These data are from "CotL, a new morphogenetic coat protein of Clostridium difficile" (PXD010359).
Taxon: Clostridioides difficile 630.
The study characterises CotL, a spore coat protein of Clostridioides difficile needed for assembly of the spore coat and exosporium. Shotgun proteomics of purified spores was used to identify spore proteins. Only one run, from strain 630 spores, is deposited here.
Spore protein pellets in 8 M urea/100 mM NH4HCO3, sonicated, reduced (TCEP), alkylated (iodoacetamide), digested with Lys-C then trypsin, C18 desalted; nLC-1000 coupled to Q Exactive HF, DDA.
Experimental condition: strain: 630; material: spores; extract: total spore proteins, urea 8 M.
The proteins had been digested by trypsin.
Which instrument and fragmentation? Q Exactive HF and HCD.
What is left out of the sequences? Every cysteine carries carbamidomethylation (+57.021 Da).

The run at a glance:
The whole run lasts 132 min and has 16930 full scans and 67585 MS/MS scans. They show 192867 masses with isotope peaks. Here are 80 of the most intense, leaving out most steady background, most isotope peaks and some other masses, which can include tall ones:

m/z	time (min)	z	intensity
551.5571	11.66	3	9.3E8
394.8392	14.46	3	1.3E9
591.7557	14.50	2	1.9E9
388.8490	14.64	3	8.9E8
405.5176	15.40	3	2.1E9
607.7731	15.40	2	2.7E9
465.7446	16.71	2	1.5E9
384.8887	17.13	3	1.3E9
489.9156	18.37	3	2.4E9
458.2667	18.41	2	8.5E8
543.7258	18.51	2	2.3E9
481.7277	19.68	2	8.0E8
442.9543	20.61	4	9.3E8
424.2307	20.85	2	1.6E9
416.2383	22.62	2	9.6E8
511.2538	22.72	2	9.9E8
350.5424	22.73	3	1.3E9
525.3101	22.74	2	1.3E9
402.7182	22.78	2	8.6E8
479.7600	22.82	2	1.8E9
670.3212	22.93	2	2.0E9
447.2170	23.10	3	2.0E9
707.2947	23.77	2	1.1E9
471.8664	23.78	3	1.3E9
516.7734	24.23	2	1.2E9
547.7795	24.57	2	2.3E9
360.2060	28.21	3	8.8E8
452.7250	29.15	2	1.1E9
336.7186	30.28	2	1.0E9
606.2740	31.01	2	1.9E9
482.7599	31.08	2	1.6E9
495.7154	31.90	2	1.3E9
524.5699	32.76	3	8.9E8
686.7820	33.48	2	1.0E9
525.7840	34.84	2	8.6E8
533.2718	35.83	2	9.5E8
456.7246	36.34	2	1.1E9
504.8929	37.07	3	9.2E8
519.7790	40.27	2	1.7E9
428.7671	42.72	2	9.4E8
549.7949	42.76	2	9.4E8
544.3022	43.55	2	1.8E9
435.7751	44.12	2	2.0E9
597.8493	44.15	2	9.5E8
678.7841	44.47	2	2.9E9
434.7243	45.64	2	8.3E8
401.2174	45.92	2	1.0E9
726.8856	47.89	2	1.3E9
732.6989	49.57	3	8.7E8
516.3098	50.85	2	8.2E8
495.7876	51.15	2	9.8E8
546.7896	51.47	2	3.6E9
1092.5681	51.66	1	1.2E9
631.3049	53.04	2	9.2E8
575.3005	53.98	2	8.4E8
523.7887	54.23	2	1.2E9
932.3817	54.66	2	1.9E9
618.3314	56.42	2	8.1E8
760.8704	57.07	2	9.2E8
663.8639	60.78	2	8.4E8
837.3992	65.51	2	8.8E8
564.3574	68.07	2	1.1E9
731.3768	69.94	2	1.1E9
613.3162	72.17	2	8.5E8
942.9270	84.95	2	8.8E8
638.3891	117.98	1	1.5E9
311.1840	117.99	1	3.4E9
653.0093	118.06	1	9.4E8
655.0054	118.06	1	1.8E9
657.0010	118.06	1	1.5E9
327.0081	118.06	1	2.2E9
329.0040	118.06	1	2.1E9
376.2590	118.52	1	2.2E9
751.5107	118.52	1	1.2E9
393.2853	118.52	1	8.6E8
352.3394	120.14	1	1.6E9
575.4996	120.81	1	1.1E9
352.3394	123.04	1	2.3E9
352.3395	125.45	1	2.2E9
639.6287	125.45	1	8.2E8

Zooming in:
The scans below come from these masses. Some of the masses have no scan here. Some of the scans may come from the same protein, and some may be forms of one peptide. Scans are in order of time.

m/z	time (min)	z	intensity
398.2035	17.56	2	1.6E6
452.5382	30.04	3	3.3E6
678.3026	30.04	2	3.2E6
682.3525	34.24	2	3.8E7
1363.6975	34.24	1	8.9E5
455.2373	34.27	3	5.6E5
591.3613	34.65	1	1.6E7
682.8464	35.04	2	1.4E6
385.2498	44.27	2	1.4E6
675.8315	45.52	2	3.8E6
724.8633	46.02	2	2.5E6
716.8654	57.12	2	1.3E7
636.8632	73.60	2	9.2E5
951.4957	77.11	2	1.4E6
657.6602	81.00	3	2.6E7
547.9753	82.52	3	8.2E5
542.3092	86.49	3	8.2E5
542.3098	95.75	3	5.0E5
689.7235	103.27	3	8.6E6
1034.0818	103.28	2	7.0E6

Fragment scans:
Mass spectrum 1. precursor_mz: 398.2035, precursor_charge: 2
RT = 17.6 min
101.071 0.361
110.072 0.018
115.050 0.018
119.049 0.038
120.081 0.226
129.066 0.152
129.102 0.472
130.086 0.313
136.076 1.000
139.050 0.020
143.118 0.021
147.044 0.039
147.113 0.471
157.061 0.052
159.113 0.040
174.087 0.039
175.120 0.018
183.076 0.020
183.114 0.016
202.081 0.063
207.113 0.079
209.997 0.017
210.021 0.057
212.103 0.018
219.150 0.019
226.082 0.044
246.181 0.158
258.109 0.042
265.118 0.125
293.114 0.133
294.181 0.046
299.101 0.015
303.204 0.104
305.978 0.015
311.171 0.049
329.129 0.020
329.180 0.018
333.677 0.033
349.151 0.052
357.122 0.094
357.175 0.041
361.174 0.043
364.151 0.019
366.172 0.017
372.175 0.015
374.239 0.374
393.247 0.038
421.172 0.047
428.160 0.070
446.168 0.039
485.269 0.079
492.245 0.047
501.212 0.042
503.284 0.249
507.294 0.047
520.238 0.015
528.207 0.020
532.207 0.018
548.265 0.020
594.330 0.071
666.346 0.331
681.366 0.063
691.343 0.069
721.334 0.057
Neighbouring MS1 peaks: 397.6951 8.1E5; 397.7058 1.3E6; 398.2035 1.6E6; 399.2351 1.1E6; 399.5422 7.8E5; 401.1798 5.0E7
What it could be:
1. NSSNFVK (confidence 95%)
Marked peaks: 120.081: immonium F, 129.102: y1-H2O, 130.086: y1-NH3, 147.113: y1, 174.087: a2, 202.081: b2, 246.181: y2, 349.151: internal-SNF, 393.247: y3, 507.294: y4, 532.207: b5-H2O, 594.330: y5, 681.366: y6

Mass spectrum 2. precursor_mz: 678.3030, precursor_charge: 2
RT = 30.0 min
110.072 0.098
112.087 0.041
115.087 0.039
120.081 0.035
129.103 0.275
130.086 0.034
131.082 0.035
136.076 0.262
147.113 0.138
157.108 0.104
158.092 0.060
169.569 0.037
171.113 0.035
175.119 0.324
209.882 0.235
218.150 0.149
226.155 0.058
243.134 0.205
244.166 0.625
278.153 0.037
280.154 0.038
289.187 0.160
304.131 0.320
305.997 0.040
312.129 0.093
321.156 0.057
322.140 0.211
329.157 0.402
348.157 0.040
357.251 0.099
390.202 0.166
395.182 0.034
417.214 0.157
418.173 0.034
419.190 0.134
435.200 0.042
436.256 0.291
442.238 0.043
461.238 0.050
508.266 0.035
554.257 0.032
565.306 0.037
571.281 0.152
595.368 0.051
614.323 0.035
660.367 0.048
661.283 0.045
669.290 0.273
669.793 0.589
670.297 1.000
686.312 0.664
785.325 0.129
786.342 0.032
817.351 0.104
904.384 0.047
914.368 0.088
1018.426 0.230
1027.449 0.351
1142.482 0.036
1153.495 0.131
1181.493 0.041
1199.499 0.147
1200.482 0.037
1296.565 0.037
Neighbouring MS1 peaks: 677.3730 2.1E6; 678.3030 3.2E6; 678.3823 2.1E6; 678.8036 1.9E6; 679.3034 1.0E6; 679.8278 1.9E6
What it could be:
1. RGDIEDMSNYR (confidence 99%)
Marked peaks: 112.087: immonium R-NH3, 136.076: immonium Y, 157.108: y1-H2O, 158.092: y1-NH3, 175.119: y1, 243.134: internal-IE, 312.129: b3-NH3, 321.156: y2-NH3, 329.157: b3, 435.200: y3-NH3, 442.238: b4, 554.257: b5-NH3, 571.281: b5, 669.793: parent-NH3++, 670.297: y5, 686.312: b6, 785.325: y6, 817.351: b7, 904.384: b8, 914.368: y7, 1018.426: b9, 1027.449: y8, 1142.482: y9, 1153.495: a10, 1181.493: b10, 1199.499: y10

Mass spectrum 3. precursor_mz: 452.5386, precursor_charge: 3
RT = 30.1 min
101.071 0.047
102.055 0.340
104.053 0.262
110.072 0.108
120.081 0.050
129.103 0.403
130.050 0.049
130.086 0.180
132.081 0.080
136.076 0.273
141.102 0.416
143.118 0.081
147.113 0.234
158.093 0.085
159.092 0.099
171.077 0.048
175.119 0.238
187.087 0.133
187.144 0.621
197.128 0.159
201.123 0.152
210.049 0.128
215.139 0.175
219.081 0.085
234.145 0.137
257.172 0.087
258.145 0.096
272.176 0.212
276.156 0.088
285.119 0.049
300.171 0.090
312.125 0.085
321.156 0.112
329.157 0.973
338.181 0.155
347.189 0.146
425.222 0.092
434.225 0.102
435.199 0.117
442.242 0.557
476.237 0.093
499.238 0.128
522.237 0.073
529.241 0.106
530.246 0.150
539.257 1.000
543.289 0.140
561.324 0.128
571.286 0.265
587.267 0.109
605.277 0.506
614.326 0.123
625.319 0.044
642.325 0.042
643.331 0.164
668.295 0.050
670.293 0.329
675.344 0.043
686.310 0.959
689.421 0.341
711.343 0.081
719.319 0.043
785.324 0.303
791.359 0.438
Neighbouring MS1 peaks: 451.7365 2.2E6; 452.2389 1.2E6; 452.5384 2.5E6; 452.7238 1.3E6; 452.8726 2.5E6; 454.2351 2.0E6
The same neutral mass as scan 2, in a different charge state and at about the same time. Shared peaks include that scan's b3, b4, b5, b6, y1, y5 and y6.
What it could be:
1. RGDIEDMSNYR (confidence 99%)
Marked peaks: 102.055: immonium E, 104.053: immonium M, 136.076: immonium Y, 158.093: y1-NH3, 175.119: y1, 219.081: internal-MS, 321.156: y2-NH3, 329.157: b3, 338.181: y2, 435.199: y3-NH3, 442.242: b4, 539.257: y4, 543.289: a5, 571.286: b5, 668.295: b6-H2O, 670.293: y5, 686.310: b6, 785.324: y6

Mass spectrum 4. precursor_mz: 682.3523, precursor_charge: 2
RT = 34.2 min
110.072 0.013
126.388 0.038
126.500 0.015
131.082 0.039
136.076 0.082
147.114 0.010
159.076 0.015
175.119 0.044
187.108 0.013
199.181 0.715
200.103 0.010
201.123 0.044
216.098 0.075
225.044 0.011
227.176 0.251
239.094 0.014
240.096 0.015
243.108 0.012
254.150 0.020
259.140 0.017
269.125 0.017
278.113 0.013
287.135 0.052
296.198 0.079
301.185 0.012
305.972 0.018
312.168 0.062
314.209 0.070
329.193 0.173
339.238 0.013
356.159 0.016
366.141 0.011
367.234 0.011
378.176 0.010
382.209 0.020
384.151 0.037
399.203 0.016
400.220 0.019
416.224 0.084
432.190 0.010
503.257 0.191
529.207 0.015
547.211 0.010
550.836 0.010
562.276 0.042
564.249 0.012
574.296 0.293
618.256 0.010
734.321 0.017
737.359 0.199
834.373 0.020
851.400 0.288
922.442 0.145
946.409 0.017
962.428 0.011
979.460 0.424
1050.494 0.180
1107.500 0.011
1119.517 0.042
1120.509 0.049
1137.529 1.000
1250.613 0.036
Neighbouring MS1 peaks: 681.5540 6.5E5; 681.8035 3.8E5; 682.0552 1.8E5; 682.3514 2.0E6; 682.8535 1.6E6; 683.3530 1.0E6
What it could be:
1. IISAGANYASSPGR (confidence 99%)
Marked peaks: 131.082: internal-SA-CO, 136.076: immonium Y, 159.076: internal-SA, 175.119: y1, 199.181: a2, 200.103: internal-AGA, 201.123: internal-IS, 216.098: internal-SAG, 227.176: b2, 243.108: internal-GAN, 278.113: internal-NY, 287.135: internal-SAGA, 296.198: b3-H2O, 312.168: y3-NH3, 314.209: b3, 329.193: y3, 367.234: b4-H2O, 399.203: y4-NH3, 416.224: y4, 503.257: y5, 574.296: y6, 737.359: y7, 834.373: y8-NH3, 851.400: y8, 922.442: y9, 962.428: y10-NH3, 979.460: y10, 1050.494: y11, 1119.517: y12-H2O, 1120.509: y12-NH3, 1137.529: y12, 1250.613: y13

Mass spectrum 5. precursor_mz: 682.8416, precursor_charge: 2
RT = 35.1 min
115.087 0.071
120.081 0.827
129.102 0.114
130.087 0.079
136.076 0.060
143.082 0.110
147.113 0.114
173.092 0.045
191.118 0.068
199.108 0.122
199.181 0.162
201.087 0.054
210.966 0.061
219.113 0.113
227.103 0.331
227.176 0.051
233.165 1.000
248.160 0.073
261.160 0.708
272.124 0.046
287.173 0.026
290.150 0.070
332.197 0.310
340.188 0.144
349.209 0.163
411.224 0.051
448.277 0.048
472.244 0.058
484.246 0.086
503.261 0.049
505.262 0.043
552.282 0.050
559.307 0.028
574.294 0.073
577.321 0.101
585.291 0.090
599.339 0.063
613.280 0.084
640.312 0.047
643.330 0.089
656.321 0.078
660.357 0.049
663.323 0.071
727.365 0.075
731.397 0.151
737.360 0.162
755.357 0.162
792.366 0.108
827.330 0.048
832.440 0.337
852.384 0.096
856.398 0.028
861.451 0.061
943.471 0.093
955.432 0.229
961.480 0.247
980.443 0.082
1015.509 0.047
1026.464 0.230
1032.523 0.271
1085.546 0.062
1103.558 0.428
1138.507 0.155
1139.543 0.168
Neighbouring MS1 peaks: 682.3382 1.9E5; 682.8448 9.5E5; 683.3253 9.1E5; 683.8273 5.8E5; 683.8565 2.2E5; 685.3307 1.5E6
Against scan 4, the neutral mass is about 0.98 Da heavier. Recurring here: that scan's b2, y5, y6 and y7. Shifted by that mass: scan 4's y8 to 852.384, y10 to 980.443, y12 to 1138.507.
What it could be:
1. IISAGAN[+0.9840]YASSPGR (confidence 85%)
Marked peaks: 136.076: immonium Y, 199.181: a2, 227.176: b2, 503.261: y5, 574.294: y6, 737.360: y7, 852.384: y8, 980.443: y10, 1138.507: y12

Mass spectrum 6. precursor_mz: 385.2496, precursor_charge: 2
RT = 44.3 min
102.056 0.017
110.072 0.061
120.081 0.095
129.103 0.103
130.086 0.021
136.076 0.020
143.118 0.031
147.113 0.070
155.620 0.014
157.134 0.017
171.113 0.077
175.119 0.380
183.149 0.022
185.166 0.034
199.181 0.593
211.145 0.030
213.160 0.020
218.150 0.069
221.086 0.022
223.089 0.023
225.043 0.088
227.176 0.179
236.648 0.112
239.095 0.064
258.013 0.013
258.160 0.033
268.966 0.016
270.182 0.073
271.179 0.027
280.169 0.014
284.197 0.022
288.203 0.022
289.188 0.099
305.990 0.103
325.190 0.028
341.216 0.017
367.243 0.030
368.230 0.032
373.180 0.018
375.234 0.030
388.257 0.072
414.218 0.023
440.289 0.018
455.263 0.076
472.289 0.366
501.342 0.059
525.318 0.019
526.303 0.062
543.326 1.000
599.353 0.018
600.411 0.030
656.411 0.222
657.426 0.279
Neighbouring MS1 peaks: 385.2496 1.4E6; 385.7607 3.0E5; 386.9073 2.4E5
What it could be:
1. IIAPSLR (confidence 99%)
Marked peaks: 175.119: y1, 199.181: a2, 227.176: b2, 236.648: y4++, 271.179: y2-NH3, 288.203: y2, 375.234: y3, 455.263: y4-NH3, 472.289: y4, 525.318: y5-H2O, 526.303: y5-NH3, 543.326: y5, 656.411: y6

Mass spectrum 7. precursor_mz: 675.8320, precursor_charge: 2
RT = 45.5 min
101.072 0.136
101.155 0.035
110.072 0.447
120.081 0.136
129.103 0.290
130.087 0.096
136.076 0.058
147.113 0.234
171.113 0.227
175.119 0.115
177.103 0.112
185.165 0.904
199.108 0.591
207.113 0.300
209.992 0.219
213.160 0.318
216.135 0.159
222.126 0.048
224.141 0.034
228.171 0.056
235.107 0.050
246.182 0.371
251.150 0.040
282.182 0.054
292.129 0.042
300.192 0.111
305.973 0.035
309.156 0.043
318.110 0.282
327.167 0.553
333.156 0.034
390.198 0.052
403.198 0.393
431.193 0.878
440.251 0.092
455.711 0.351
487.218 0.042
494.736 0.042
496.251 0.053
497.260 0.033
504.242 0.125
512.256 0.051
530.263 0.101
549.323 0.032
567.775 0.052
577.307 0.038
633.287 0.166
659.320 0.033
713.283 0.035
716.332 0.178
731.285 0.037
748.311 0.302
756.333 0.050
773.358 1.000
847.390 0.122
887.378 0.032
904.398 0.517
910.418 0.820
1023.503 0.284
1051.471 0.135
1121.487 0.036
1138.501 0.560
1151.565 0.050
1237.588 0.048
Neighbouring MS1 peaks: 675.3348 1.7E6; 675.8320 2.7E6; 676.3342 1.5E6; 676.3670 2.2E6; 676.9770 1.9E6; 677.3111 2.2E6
What it could be:
1. IVSFGVDENNEK (confidence 99%)
Marked peaks: 120.081: immonium F, 129.103: y1-H2O, 130.087: y1-NH3, 147.113: y1, 185.165: a2, 213.160: b2, 282.182: b3-H2O, 292.129: internal-SFG, 300.192: b3, 390.198: y3, 487.218: y4-NH3, 504.242: y4, 633.287: y5, 731.285: y6-NH3, 748.311: y6, 887.378: y8-NH3, 904.398: y8, 1051.471: y9, 1121.487: y10-NH3, 1138.501: y10

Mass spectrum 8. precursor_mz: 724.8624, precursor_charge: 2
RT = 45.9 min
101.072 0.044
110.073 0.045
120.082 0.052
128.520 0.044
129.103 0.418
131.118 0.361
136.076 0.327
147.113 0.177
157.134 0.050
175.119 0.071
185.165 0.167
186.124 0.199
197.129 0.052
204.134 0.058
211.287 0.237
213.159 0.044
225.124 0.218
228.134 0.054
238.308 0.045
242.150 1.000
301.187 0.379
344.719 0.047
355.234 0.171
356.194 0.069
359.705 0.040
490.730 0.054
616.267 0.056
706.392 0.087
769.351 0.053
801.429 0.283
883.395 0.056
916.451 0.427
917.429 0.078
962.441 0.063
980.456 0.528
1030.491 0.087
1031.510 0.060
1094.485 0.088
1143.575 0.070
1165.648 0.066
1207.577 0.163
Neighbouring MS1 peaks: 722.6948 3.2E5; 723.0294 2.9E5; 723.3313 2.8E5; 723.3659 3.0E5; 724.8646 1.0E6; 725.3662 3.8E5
What it could be:
1. LQLNPNTYGM[+15.9949]PGK (confidence 99%)
Marked peaks: 101.072: immonium Q, 129.103: y1-H2O, 136.076: immonium Y, 147.113: y1, 186.124: y2-H2O, 204.134: y2, 225.124: b2-NH3, 228.134: internal-LN, 242.150: b2, 301.187: y3, 355.234: b3, 356.194: internal-QLN, 490.730: y9++, 769.351: y7, 883.395: y8, 916.451: y9-CH4SO, 962.441: y9-H2O, 980.456: y9, 1030.491: y10-CH4SO, 1094.485: y10, 1143.575: y11-CH4SO, 1207.577: y11

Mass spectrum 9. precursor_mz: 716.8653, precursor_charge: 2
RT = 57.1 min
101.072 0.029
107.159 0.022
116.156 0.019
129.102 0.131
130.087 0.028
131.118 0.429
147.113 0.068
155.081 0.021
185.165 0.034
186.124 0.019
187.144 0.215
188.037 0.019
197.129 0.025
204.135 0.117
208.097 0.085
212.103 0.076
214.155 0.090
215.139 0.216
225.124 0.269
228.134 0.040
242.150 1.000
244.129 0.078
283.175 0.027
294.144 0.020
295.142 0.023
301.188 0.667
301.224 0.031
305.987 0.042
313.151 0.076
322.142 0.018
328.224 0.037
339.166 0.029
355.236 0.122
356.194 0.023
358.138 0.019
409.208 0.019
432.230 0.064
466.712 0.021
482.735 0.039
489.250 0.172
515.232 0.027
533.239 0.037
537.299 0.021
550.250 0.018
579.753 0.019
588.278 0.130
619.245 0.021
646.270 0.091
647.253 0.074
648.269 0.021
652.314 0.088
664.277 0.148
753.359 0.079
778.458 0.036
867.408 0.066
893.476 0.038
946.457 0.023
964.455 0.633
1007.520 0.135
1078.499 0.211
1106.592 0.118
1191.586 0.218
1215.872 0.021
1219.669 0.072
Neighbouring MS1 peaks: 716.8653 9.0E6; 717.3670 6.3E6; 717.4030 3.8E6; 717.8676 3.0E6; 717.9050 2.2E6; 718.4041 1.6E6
Relative to scan 8, the neutral mass is about 15.99 Da lighter. Recurring here: that scan's b2, b3, y1, y2 and y3. Shifted by that mass, divided by the ion's charge: that scan's y7 to 753.359, y8 to 867.408, y9 to 964.455, y9++ to 482.735, y10 to 1078.499.
What it could be:
1. LQLNPNTYGMPGK (confidence 99%)
Marked peaks: 101.072: immonium Q, 129.102: y1-H2O, 130.087: y1-NH3, 147.113: y1, 155.081: internal-PG, 186.124: y2-H2O, 204.135: y2, 212.103: internal-NP, 214.155: a2, 225.124: b2-NH3, 228.134: internal-LN, 242.150: b2, 283.175: y3-H2O, 295.142: internal-PNT-H2O, 301.188: y3, 313.151: internal-PNT, 322.142: internal-TYG, 355.236: b3, 356.194: internal-QLN, 432.230: y4, 482.735: y9++, 489.250: y5, 533.239: internal-PNTYG, 652.314: y6, 664.277: internal-PNTYGM, 753.359: y7, 867.408: y8, 946.457: y9-H2O, 964.455: y9, 1078.499: y10, 1191.586: y11
Probable second peptide in the scan: TIIVNDGAIKFDK, charge 2, m/z 717.40; its peaks: 215.139: b2, 328.224: b3, 409.208: y3, 893.476: y8, 1007.520: y9, 1106.592: y10, 1219.669: y11

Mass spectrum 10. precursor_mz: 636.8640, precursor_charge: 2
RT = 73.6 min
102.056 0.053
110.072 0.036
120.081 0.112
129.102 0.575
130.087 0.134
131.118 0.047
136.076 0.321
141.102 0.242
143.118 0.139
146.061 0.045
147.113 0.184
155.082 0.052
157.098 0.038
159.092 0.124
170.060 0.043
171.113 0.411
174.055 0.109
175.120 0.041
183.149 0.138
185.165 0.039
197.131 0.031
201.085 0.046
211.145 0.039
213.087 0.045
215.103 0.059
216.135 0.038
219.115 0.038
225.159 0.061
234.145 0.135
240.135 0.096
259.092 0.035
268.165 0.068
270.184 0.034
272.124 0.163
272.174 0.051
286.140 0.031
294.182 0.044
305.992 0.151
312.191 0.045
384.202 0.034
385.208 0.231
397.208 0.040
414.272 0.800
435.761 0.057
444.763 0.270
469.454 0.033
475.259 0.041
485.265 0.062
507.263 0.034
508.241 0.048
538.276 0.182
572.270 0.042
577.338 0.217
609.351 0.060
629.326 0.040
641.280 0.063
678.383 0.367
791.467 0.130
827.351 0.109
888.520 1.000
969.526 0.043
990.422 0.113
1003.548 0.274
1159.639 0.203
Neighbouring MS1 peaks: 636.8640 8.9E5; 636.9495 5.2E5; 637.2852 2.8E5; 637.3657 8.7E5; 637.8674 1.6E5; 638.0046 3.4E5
What it could be:
1. IGVDPLTYPGIK (confidence 99%)
Marked peaks: 129.102: y1-H2O, 130.087: y1-NH3, 136.076: immonium Y, 143.118: a2, 147.113: y1, 155.082: internal-PG, 157.098: internal-GV, 171.113: b2, 183.149: internal-PL-CO, 211.145: internal-PL, 213.087: internal-DP, 215.103: internal-VD, 268.165: internal-PGI, 270.184: b3, 272.124: internal-GVD, 294.182: internal-PLT-H2O, 312.191: internal-PLT, 385.208: b4, 414.272: y4, 435.761: y8-H2O++, 444.763: y8++, 475.259: internal-PLTY, 577.338: y5, 629.326: internal-PLTYPG, 678.383: y6, 791.467: y7, 888.520: y8, 1003.548: y9, 1159.639: y11

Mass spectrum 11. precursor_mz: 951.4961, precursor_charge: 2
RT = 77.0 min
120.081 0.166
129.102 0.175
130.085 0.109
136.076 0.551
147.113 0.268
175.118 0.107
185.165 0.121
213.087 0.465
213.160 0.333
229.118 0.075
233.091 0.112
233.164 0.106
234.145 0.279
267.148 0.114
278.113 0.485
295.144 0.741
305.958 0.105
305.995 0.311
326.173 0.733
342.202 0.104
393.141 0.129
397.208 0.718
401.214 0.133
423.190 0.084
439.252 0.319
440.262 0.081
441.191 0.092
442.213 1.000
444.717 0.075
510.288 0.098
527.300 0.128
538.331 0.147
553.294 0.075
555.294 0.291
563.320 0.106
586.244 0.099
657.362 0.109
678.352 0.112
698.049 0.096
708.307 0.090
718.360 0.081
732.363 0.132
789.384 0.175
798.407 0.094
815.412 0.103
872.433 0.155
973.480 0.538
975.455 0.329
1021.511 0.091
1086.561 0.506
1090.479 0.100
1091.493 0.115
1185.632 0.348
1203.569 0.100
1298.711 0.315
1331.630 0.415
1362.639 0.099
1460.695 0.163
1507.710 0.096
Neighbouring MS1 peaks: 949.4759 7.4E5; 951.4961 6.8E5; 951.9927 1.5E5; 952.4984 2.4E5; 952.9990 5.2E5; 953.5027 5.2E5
What it could be:
1. YNPDILVITGHDAMTIK picked at isotope +1 (confidence 98%)
Marked peaks: 129.102: y1-H2O, 130.085: y1-NH3, 136.076: immonium Y, 147.113: y1, 278.113: b2, 326.173: internal-PDI, 342.202: internal-DIL, 563.320: y5, 586.244: b5-NH3, 678.352: y6, 798.407: b7-NH3, 815.412: y7, 872.433: y8, 973.480: y9, 1086.561: y10, 1185.632: y11, 1298.711: y12

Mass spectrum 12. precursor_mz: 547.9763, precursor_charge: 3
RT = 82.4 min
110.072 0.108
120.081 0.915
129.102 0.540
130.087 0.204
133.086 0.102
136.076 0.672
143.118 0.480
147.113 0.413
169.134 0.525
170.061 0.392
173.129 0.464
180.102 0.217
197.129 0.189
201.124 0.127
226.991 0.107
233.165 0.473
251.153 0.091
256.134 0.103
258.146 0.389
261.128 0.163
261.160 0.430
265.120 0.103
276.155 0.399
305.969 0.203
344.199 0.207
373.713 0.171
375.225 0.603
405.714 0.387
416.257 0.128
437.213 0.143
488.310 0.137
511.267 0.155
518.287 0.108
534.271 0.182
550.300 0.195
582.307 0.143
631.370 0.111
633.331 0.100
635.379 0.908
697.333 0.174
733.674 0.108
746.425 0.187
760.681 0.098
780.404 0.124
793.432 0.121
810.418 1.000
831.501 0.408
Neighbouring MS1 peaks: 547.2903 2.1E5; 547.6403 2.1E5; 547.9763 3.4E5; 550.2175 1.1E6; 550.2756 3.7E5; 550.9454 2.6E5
What it could be:
1. IM[+15.9949]IHALDPVFIVEK picked at isotope +1 (confidence 99%)
Marked peaks: 110.072: immonium H, 120.081: immonium F, 129.102: y1-H2O, 130.087: y1-NH3, 147.113: y1, 197.129: b2-CH4SO, 233.165: internal-FI-CO, 251.153: internal-IH, 258.146: y2-H2O, 261.128: b2, 261.160: internal-FI, 276.155: y2, 344.199: internal-PVF, 375.225: y3, 405.714: b7++, 416.257: y7++, 437.213: internal-HALD, 488.310: y4, 511.267: b4, 582.307: b5, 635.379: y5, 746.425: b7-CH4SO, 810.418: b7, 831.501: y7

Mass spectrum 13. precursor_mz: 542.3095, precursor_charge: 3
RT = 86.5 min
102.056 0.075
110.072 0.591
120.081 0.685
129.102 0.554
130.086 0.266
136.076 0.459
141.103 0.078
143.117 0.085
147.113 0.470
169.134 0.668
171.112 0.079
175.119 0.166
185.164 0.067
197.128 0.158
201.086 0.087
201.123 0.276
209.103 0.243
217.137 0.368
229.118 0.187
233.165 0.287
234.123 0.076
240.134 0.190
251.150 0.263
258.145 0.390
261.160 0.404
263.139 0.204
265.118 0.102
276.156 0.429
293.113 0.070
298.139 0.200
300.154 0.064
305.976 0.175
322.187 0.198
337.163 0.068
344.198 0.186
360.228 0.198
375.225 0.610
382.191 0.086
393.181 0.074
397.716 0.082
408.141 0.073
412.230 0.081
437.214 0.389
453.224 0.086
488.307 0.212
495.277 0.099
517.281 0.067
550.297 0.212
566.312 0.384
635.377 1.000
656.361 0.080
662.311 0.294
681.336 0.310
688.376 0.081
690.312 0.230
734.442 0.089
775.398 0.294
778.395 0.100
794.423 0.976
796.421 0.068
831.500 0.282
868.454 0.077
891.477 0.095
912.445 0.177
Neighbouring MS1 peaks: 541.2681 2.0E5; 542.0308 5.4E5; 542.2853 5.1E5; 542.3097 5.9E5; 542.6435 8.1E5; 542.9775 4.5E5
What it could be:
1. IMIHALDPVFIVEK (confidence 99%)
Marked peaks: 102.056: immonium E, 110.072: immonium H, 120.081: immonium F, 129.102: y1-H2O, 130.086: y1-NH3, 147.113: y1, 169.134: internal-PV-CO, 197.128: internal-PV, 201.123: internal-LD-CO, 209.103: internal-HA, 217.137: a2, 229.118: internal-LD, 233.165: internal-FI-CO, 251.150: internal-IH, 258.145: y2-H2O, 261.160: internal-FI, 276.156: y2, 300.154: internal-ALD, 322.187: internal-IHA, 344.198: internal-PVF, 360.228: internal-VFI, 375.225: y3, 382.191: internal-MIH, 397.716: b7++, 437.214: internal-HALD, 488.307: y4, 495.277: b4, 566.312: b5, 635.377: y5, 734.442: y6, 794.423: b7, 831.500: y7, 891.477: b8

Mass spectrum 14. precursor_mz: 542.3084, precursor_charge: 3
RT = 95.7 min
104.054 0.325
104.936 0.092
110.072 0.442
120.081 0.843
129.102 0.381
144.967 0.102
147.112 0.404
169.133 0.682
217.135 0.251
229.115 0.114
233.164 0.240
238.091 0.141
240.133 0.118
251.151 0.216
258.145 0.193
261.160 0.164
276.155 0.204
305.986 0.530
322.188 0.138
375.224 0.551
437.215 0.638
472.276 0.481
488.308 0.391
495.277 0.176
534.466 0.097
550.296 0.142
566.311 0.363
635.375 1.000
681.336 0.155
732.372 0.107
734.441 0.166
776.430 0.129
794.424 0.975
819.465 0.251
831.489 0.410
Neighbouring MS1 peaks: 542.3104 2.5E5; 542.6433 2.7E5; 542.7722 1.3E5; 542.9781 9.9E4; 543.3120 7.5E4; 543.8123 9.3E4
The same precursor as scan 13, but 9 min later. The peaks in common include scan 13's b7, y1, y2, y3, y4, y5, y6 and y7.
What it could be:
1. IMIHALDPVFIVEK (confidence 99%)
Marked peaks: 104.054: immonium M, 110.072: immonium H, 120.081: immonium F, 129.102: y1-H2O, 147.112: y1, 217.135: a2, 233.164: internal-FI-CO, 251.151: internal-IH, 258.145: y2-H2O, 261.160: internal-FI, 276.155: y2, 322.188: internal-IHA, 375.224: y3, 437.215: internal-HALD, 488.308: y4, 495.277: b4, 566.311: b5, 635.375: y5, 734.441: y6, 794.424: b7, 831.489: y7

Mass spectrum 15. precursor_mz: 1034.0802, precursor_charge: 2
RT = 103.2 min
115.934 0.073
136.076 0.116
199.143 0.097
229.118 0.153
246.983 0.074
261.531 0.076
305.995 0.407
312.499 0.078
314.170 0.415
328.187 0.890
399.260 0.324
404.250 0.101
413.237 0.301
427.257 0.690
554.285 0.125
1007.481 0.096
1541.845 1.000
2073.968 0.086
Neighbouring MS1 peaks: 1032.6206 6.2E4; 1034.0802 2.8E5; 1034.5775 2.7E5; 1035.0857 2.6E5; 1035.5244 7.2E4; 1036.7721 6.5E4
What it could be:
1. IDVVVPIDEVIEQTITGVK (confidence 90%)
Marked peaks: 199.143: internal-VV, 229.118: b2, 314.170: internal-DVV, 328.187: b3, 399.260: a4, 404.250: y4, 413.237: internal-DVVV, 427.257: b4, 554.285: internal-PIDEV, 1541.845: y14

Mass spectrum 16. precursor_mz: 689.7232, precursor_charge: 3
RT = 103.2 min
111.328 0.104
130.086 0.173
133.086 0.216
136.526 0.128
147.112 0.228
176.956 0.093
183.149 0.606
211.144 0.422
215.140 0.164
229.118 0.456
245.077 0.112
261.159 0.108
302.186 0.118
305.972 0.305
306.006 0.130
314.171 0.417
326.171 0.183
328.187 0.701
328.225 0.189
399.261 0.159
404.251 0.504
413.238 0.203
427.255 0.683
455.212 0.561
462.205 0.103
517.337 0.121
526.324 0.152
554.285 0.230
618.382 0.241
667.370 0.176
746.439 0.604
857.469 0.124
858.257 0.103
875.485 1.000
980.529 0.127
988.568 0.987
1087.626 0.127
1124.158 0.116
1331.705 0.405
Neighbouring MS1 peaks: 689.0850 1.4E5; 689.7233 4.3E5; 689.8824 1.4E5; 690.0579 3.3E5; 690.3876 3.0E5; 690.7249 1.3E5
The same neutral mass as scan 15, in a different charge state and at about the same time. Recurring here: that scan's b2, b3, b4 and y4.
What it could be:
1. IDVVVPIDEVIEQTITGVK (confidence 99%)
Marked peaks: 130.086: y1-NH3, 147.112: y1, 183.149: internal-PI-CO, 211.144: internal-PI, 215.140: internal-TI, 229.118: b2, 245.077: internal-DE, 314.171: internal-DVV, 326.171: internal-PID, 328.187: b3, 399.261: a4, 404.251: y4, 413.238: internal-DVVV, 427.255: b4, 455.212: internal-PIDE, 517.337: y5, 526.324: b5, 554.285: internal-PIDEV, 618.382: y6, 667.370: internal-PIDEVI, 746.439: y7, 857.469: y8-H2O, 875.485: y8, 980.529: b9, 988.568: y9, 1087.626: y10, 1331.705: y12

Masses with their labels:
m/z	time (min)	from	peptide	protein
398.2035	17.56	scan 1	NSSNFVK	Sporulation-specific protease (Q181G9)
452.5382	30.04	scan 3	RGDIEDMSNYR	Sporulation-specific protease (Q181G9)
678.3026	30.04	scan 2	RGDIEDMSNYR	Sporulation-specific protease (Q181G9)
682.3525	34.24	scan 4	IISAGANYASSPGR	Sporulation-specific protease (Q181G9)
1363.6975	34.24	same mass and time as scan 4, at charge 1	IISAGANYASSPGR	Sporulation-specific protease (Q181G9)
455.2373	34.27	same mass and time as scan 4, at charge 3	IISAGANYASSPGR	Sporulation-specific protease (Q181G9)
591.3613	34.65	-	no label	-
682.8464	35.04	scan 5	IISAGAN[+0.9840]YASSPGR	Sporulation-specific protease (Q181G9)
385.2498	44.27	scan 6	IIAPSLR	Transcriptional regulator, GntR family (Q185F5)
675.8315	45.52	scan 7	IVSFGVDENNEK	Sporulation-specific protease (Q181G9)
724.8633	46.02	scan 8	LQLNPNTYGM[+15.9949]PGK	Sporulation-specific protease (Q181G9)
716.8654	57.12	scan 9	LQLNPNTYGMPGK	Sporulation-specific protease (Q181G9)
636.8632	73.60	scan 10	IGVDPLTYPGIK	Transcriptional regulator, GntR family (Q185F5)
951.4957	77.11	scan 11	YNPDILVITGHDAMTIK picked at isotope +1	Sporulation-specific protease (Q181G9)
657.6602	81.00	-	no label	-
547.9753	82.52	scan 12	IM[+15.9949]IHALDPVFIVEK picked at isotope +1	Sporulation-specific protease (Q181G9)
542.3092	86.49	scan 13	IMIHALDPVFIVEK	Sporulation-specific protease (Q181G9)
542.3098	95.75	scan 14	IMIHALDPVFIVEK	Sporulation-specific protease (Q181G9)
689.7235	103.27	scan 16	IDVVVPIDEVIEQTITGVK	Sporulation-specific protease (Q181G9)
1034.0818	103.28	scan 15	IDVVVPIDEVIEQTITGVK	Sporulation-specific protease (Q181G9)

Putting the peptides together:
- Scans 1, 2, 3, 4, 5, 7, 8, 9, 11, 12, 13, 14, 15 and 16: 8 peptides of Sporulation-specific protease (CD630_35690, Q181G9). These scans cover residues 20-31, 93-105, 151-185, 214-241 and 247-265 of its 286 residues.
- Scans 6 and 10: 2 peptides of Transcriptional regulator, GntR family (CD630_22850, Q185F5). These scans cover residues 193-204 and 308-314 of its 461 residues.